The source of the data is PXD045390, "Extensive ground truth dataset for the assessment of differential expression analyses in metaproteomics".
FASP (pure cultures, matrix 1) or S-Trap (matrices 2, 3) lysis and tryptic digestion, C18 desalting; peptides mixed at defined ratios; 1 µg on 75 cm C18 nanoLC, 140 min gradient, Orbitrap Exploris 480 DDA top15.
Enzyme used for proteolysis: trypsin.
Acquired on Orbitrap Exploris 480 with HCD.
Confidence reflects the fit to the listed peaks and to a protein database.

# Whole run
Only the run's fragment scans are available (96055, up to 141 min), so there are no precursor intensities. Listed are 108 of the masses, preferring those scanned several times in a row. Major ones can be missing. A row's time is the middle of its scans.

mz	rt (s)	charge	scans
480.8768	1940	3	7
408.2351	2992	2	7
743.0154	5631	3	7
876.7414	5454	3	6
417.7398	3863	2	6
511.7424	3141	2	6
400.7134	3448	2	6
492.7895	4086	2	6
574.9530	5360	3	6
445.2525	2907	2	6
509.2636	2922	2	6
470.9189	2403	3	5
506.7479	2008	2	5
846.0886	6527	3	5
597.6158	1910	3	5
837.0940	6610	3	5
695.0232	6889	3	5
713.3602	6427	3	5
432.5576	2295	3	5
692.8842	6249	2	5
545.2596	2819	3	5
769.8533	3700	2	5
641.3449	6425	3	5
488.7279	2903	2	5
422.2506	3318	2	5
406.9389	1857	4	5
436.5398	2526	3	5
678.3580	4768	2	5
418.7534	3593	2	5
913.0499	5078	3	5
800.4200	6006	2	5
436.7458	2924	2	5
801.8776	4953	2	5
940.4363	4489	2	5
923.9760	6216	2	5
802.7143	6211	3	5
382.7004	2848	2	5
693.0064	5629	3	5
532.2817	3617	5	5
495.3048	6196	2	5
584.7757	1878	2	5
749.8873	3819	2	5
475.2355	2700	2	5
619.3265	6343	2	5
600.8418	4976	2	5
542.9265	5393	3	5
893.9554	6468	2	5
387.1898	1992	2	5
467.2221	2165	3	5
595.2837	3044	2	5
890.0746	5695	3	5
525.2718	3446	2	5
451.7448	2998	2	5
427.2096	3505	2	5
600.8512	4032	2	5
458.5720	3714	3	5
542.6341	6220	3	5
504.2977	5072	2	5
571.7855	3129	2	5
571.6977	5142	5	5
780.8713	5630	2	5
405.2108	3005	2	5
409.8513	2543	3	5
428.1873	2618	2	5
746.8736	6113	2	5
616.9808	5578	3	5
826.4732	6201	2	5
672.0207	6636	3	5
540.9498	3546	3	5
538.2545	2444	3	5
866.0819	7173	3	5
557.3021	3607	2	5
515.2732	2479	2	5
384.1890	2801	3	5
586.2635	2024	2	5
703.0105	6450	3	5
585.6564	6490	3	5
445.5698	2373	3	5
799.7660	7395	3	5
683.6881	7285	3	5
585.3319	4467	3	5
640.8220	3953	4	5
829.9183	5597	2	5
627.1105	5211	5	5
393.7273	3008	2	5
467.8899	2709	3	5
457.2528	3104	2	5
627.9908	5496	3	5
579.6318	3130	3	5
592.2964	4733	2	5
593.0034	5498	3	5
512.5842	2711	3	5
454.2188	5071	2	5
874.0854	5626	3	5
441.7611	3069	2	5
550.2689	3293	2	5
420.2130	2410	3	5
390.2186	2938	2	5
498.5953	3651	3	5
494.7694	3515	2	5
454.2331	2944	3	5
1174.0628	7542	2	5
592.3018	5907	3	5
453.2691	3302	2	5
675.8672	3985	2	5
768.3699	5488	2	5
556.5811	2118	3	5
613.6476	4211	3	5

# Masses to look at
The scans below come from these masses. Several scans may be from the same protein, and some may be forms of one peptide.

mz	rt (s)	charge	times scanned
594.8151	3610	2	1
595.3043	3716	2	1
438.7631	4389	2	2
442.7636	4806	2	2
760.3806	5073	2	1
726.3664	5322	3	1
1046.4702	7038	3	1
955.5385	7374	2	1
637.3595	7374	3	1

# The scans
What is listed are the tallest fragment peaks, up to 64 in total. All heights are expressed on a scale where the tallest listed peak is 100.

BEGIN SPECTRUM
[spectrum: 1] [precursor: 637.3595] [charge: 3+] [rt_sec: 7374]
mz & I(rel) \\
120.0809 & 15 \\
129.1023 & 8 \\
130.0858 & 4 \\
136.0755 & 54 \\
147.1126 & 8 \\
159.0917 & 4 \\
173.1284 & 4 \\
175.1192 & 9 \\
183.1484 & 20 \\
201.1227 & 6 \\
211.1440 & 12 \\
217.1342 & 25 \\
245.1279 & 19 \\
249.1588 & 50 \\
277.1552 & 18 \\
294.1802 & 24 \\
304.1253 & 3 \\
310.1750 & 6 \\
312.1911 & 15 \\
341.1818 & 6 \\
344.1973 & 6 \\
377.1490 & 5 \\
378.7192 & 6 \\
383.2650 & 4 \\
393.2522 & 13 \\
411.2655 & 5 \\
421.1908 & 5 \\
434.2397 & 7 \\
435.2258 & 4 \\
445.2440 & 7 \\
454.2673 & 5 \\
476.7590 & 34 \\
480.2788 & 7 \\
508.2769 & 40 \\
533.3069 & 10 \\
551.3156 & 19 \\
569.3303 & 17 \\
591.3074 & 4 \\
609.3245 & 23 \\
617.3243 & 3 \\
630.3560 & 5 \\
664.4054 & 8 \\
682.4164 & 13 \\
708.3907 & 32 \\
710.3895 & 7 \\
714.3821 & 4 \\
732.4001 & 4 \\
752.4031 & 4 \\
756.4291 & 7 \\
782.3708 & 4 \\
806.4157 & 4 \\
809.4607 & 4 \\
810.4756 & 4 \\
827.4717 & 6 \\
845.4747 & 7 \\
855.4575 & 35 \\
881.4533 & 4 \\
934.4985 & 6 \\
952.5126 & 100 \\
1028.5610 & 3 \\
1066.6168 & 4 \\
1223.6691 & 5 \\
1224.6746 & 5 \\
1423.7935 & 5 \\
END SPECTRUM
Candidates:
1. YLPITVSALPFVTPTYK (99%)
Source protein: aminomethyltransferase (gcvT, Q1MG63, Rhizobium johnstonii)
Peak annotations:
120.0809 → immonium F
129.1023 → y1-18
130.0858 → y1-17
136.0755 → immonium Y
147.1126 → y1
173.1284 → TV-28 internal
183.1484 → LP-28 internal
201.1227 → TV internal
211.1440 → LP internal
217.1342 → PF-28 internal
245.1279 → PF internal
249.1588 → a2
277.1552 → b2
294.1802 → PIT-18 internal
310.1750 → y2
312.1911 → PIT internal
344.1973 → PFV internal
445.2440 → PFVT internal
476.7590 → y8(2+)
508.2769 → y4
533.3069 → y9(2+)
569.3303 → PITVSA internal
591.3074 → y5-18
609.3245 → y5
708.3907 → y6
756.4291 → b7-18
827.4717 → b8-18
845.4747 → b8
855.4575 → y7
934.4985 → y8-18
952.5126 → y8
1223.6691 → y11
1224.6746 → y11 isotope
1423.7935 → y13

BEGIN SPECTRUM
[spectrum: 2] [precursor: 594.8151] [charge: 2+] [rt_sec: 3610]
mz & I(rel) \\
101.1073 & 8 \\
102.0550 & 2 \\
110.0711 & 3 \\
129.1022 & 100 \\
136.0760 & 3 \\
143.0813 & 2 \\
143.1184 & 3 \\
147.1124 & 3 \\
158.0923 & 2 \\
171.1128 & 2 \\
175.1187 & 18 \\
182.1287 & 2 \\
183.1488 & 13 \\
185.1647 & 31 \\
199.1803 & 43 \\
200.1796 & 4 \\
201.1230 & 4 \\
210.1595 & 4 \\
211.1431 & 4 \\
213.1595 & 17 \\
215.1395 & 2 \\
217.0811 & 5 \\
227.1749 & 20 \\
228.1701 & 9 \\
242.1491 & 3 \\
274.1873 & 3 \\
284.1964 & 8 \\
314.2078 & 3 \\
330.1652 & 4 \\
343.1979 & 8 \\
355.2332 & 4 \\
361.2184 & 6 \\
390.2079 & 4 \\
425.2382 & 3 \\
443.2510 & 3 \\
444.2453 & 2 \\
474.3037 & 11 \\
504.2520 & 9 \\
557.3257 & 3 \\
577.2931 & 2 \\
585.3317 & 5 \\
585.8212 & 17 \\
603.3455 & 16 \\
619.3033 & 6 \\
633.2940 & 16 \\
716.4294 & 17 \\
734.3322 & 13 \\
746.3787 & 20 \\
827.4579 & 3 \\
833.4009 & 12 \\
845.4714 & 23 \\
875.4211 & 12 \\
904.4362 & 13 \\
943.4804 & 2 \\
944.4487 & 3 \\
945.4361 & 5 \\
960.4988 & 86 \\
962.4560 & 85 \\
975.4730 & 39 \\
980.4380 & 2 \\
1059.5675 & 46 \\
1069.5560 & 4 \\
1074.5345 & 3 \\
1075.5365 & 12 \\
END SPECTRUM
Candidates:
1. ILSELENGASR (99%)
Source protein: aminomethyltransferase (gcvT, Q1MG63, Rhizobium johnstonii)
Peak annotations:
102.0550 → immonium E
158.0923 → y1-17
175.1187 → y1
199.1803 → a2
227.1749 → b2
314.2078 → b3
330.1652 → LSE internal
390.2079 → y4
425.2382 → b4-18
443.2510 → b4
504.2520 → y5
633.2940 → y6
746.3787 → y7
875.4211 → y8
944.4487 → y9-18
962.4560 → y9
1075.5365 → y10
Apparently also in the isolation window: KVDELELSVR/2 at m/z 594.34, with b2 228.1701, y2 274.1873, b3 343.1979, y3 361.2184, y4 474.3037, y5 603.3455, y6 716.4294, y7 845.4714, y8 960.4988, y9 1059.5675

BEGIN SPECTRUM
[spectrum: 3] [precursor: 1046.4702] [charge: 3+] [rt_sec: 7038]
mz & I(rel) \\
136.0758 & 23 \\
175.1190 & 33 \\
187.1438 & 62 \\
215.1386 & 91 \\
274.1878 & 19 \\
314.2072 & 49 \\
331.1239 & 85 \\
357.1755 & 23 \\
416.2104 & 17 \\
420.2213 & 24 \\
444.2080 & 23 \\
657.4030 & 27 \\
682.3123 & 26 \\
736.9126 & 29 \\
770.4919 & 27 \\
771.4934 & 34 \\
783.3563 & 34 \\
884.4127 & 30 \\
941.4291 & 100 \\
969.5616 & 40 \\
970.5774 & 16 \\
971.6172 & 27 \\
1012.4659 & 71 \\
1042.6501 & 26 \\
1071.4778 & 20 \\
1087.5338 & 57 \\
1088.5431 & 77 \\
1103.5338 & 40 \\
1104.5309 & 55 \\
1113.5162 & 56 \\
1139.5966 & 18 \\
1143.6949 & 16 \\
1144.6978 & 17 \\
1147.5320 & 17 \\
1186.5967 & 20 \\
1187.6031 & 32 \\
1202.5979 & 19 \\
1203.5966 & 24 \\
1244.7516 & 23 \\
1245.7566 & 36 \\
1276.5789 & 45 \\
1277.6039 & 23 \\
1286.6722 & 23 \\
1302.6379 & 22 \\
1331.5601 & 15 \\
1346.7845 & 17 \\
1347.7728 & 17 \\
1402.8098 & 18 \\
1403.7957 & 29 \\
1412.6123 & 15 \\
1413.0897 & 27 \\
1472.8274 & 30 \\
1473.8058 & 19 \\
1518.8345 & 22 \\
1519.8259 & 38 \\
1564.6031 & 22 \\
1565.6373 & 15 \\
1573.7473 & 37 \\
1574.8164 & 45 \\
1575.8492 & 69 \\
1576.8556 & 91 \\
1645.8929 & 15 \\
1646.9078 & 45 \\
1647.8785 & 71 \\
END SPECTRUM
Candidates: none found

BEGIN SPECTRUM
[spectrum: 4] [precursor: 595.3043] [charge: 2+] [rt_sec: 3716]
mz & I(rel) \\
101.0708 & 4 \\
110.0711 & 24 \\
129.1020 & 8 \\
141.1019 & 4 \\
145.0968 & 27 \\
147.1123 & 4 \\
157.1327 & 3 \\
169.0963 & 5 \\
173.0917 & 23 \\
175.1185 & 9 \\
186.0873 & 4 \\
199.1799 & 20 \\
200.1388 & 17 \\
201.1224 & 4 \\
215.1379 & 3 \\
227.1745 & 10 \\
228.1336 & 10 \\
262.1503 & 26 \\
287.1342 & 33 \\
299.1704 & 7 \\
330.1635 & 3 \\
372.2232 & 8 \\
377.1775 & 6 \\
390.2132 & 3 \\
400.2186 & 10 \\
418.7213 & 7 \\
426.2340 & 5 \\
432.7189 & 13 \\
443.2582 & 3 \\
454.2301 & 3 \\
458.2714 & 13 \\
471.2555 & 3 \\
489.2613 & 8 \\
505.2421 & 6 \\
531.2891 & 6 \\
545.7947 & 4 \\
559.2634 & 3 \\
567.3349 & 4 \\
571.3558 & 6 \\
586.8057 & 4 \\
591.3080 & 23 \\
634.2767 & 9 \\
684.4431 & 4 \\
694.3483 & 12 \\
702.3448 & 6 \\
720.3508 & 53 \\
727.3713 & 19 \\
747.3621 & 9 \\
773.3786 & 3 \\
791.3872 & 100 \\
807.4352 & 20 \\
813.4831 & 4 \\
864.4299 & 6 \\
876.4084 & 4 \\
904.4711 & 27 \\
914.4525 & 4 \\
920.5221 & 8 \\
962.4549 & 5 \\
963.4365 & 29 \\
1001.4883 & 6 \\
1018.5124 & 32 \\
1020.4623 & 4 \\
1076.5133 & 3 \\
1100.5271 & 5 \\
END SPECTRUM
Against scan 2, this peptide measures about 0.98 Da heavier. Recurring here: scan 2's b2, y1 and y4. Shifted by that mass: scan 2's y5 to 505.2421, y6 to 634.2767, y7 to 747.3621, y8 to 876.4084, y9 to 963.4365.
Candidates:
1. ILSELEN[Deamidated]GASR (98%)
Source protein: aminomethyltransferase (gcvT, Q1MG63, Rhizobium johnstonii)
Peak annotations:
175.1185 → y1
199.1799 → a2
227.1745 → b2
262.1503 → y2
390.2132 → y4
505.2421 → y5
634.2767 → y6
747.3621 → y7
876.4084 → y8
963.4365 → y9
1076.5133 → y10

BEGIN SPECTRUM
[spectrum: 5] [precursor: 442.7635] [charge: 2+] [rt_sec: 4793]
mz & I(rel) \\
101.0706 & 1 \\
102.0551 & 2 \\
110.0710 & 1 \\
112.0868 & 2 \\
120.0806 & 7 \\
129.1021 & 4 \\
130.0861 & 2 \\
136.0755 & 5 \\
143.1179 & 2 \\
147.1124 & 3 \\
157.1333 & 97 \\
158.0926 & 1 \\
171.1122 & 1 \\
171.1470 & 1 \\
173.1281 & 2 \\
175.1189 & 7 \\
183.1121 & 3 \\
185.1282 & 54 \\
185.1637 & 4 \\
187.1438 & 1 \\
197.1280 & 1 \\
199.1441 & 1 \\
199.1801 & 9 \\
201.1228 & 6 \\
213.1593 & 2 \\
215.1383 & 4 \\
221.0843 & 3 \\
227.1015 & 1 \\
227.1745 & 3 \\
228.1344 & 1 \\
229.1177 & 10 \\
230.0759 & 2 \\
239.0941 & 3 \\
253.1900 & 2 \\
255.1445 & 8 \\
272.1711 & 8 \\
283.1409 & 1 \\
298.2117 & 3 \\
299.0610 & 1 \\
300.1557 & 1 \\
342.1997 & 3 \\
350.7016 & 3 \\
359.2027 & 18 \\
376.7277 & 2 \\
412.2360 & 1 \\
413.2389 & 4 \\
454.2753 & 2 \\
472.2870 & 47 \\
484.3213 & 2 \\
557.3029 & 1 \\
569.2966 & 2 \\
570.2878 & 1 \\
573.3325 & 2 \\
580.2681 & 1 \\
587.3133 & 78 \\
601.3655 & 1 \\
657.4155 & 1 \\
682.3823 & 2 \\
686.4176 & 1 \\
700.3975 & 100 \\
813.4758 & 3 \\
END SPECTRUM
Candidates:
1. ALLDLSPR (99%)
Source protein: NADH-ubiquinone oxidoreductase subunit M (nuoM, Q1MIK2, Rhizobium johnstonii)
Peak annotations:
112.0868 → immonium R-17
157.1333 → a2
158.0926 → y1-17
173.1281 → LS-28 internal
175.1189 → y1
183.1121 → LS-18 internal
185.1282 → b2
199.1801 → LL-28 internal
201.1228 → LS internal
227.1745 → LL internal
228.1344 → y4-17(2+)
229.1177 → LD internal
255.1445 → y2-17
272.1711 → y2
298.2117 → b3
342.1997 → LLD internal
350.7016 → y6(2+)
359.2027 → y3
413.2389 → b4
454.2753 → y4-18
472.2870 → y4
570.2878 → y5-17
587.3133 → y5
682.3823 → y6-18
700.3975 → y6
813.4758 → y7

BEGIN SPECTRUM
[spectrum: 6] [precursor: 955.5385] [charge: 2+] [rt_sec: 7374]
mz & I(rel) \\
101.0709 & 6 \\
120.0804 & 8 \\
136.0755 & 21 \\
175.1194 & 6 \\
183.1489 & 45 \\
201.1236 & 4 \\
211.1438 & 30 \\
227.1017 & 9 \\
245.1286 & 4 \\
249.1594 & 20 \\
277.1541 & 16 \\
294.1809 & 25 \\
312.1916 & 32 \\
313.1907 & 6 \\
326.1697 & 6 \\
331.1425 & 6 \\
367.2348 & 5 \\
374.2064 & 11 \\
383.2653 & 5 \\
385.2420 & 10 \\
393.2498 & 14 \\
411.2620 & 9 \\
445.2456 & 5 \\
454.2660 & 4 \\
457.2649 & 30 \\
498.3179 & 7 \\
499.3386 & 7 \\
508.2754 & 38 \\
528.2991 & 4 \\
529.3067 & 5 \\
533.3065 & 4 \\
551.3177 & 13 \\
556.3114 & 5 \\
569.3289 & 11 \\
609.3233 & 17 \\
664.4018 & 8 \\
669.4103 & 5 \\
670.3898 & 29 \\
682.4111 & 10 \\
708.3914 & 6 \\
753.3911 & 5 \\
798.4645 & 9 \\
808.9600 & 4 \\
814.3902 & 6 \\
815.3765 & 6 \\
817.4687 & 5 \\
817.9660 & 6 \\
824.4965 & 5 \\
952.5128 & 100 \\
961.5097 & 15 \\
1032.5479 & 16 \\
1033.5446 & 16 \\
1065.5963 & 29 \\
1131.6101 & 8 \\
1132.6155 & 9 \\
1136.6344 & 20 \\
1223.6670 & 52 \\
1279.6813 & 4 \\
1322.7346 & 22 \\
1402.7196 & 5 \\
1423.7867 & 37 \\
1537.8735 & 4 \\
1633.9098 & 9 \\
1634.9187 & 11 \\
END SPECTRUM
Same neutral mass as scan 1, in a different charge state and at about the same time. The peaks in common include that scan's b2, y4, y5, y6, y8, y9(2+), y11 and y13.
Candidates:
1. YLPITVSALPFVTPTYK (99%)
Source protein: aminomethyltransferase (gcvT, Q1MG63, Rhizobium johnstonii)
Peak annotations:
120.0804 → immonium F
136.0755 → immonium Y
183.1489 → LP-28 internal
201.1236 → TV internal
211.1438 → LP internal
245.1286 → PF internal
249.1594 → a2
277.1541 → b2
294.1809 → PIT-18 internal
312.1916 → PIT internal
374.2064 → b3
411.2620 → PITV internal
445.2456 → PFVT internal
508.2754 → y4
533.3065 → y9(2+)
569.3289 → PITVSA internal
609.3233 → y5
708.3914 → y6
817.4687 → y15(2+)
817.9660 → y15(2+) isotope
952.5128 → y8
1065.5963 → y9
1136.6344 → y10
1223.6670 → y11
1322.7346 → y12
1423.7867 → y13
1633.9098 → y15
1634.9187 → y15 isotope
Apparently also in the isolation window: MAQLNQQPLGTGPFTFVAYQPDAVIR/3 at m/z 954.83, with y1 175.1194, b3 331.1425, y6 670.3898, b7 814.3902, y8 961.5097, y9 1032.5479, y10 1131.6101

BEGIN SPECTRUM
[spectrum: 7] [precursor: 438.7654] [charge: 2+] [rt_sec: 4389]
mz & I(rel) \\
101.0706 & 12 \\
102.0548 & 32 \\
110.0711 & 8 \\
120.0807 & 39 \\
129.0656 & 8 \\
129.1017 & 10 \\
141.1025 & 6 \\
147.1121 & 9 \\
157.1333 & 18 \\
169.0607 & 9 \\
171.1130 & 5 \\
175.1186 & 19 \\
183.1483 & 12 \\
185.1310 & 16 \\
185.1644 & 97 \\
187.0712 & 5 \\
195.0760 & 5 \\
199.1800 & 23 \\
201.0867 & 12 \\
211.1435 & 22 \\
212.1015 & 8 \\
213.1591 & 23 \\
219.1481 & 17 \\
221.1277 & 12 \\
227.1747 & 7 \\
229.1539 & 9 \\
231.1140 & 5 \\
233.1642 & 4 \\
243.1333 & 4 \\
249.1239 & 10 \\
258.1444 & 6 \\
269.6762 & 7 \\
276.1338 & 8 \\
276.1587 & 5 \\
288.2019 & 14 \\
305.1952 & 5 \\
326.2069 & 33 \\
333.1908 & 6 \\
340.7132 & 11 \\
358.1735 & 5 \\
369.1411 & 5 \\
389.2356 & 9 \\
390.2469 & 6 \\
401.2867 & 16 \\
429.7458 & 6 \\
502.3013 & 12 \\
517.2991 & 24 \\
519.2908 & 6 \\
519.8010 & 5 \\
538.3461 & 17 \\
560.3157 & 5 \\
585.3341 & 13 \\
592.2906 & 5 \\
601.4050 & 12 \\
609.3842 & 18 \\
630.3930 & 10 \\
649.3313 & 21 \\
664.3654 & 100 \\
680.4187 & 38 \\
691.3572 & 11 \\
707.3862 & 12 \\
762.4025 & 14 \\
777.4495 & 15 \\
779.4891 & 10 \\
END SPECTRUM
Candidates:
1. VIFGALEK (99%)
Source protein: NADH-ubiquinone oxidoreductase subunit M (nuoM, Q1MIK2, Rhizobium johnstonii)
Peak annotations:
102.0548 → immonium E
120.0807 → immonium F
129.1017 → y1-18
147.1121 → y1
185.1644 → a2
213.1591 → b2
258.1444 → y2-18
276.1338 → FGA internal
276.1587 → y2
389.2356 → y3
517.2991 → y5
664.3654 → y6
777.4495 → y7
Apparently also in the isolation window: EGAEFVAAHIIR/3 at m/z 438.24, with y1 175.1186, b2 187.0712, y2 288.2019, y3 401.2867, y4 538.3461, y5 609.3842, y6 680.4187, y7 779.4891

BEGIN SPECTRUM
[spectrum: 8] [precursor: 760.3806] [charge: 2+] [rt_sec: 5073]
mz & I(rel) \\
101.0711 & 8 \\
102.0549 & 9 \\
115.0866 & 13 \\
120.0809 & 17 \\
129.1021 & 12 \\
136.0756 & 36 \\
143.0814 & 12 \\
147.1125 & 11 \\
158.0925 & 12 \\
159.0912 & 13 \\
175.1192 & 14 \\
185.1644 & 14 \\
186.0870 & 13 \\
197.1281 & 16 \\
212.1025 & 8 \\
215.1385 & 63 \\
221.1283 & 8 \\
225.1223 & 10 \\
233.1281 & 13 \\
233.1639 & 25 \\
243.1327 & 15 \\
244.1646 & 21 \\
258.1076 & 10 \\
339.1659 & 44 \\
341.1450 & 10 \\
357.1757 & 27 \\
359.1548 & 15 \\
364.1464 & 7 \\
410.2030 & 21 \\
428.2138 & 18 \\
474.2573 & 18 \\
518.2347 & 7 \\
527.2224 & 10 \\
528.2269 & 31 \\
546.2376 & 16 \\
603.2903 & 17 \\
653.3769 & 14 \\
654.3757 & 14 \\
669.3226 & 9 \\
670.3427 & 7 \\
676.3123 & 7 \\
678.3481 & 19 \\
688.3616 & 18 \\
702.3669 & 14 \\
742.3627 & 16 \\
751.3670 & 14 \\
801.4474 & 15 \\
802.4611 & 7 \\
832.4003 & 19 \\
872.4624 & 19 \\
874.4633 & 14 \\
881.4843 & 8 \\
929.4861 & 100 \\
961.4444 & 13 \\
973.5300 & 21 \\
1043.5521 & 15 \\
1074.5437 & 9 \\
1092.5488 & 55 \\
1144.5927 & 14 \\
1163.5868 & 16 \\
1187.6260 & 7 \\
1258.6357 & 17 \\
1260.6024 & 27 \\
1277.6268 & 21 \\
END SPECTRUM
Candidates:
1. EINAYGGLVNNMPK (99%)
Source protein: NADH-ubiquinone oxidoreductase subunit M (nuoM, Q1MIK2, Rhizobium johnstonii)
Peak annotations:
102.0549 → a1
129.1021 → y1-18
136.0756 → immonium Y
147.1125 → y1
158.0925 → NA-28 internal
186.0870 → NA internal
215.1385 → a2
225.1223 → b2-18
243.1327 → b2
244.1646 → y2
339.1659 → b3-18
357.1757 → b3
410.2030 → b4-18
428.2138 → b4
603.2903 → y5
872.4624 → y8
929.4861 → y9
1092.5488 → y10
1163.5868 → y11
1260.6024 → y12-17
1277.6268 → y12
Apparently also in the isolation window: YPNTNQIEEALAR/2 at m/z 759.88, with y1 175.1192, y6 688.3616, y7 801.4474, y9 1043.5521, y10 1144.5927, y11 1258.6357

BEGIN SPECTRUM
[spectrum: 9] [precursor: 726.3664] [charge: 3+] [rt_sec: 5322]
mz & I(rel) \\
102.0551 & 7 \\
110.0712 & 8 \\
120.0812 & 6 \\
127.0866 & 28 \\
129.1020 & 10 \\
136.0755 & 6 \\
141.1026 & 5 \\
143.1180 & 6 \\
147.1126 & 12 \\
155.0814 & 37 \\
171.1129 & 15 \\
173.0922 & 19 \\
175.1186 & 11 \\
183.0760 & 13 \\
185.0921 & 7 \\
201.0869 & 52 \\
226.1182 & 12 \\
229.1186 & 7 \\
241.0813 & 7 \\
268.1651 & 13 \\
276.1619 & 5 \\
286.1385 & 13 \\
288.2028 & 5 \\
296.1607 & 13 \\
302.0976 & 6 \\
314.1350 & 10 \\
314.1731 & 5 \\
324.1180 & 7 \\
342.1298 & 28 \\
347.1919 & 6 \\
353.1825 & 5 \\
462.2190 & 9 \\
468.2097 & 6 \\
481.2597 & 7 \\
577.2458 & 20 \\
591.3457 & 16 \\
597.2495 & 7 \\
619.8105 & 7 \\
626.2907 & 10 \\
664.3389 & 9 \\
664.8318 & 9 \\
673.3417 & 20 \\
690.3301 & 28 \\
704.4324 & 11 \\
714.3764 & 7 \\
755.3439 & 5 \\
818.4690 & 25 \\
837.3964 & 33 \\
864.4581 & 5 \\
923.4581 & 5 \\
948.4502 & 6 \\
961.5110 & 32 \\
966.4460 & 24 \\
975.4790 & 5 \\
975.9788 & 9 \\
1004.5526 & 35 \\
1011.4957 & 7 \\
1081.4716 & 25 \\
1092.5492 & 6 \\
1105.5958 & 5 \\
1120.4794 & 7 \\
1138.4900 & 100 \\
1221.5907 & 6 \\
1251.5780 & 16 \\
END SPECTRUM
Candidates: no peptide assigned
Seems to contain ions of: EAIGDEFLDDAEK/2 at m/z 726.33, with y1 147.1126, b2 201.0869, b3 314.1731, y3 347.1919, y4 462.2190, y5 577.2458, y6 690.3301, y7 837.3964, y8 966.4460, y9 1081.4716, y10 1138.4900, y11 1251.5780

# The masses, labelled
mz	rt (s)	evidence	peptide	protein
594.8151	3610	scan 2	ILSELENGASR	gcvT
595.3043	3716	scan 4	ILSELEN[Deamidated]GASR	gcvT
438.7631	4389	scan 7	VIFGALEK	nuoM
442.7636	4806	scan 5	ALLDLSPR	nuoM
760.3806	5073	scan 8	EINAYGGLVNNMPK	nuoM
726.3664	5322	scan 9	no label	-
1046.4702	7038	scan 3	no label	-
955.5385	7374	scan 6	YLPITVSALPFVTPTYK	gcvT
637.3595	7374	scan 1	YLPITVSALPFVTPTYK	gcvT

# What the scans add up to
- Scans 1, 2, 4 and 6: 2 peptides of aminomethyltransferase (gcvT, Q1MG63, Rhizobium johnstonii). These scans cover residues 282-292 and 361-377 of its 378 residues.
- Scans 5, 7 and 8: 3 peptides of NADH-ubiquinone oxidoreductase subunit M (nuoM, Q1MIK2, Rhizobium johnstonii). These scans cover residues 359-372, 432-439 and 444-451 of its 503 residues.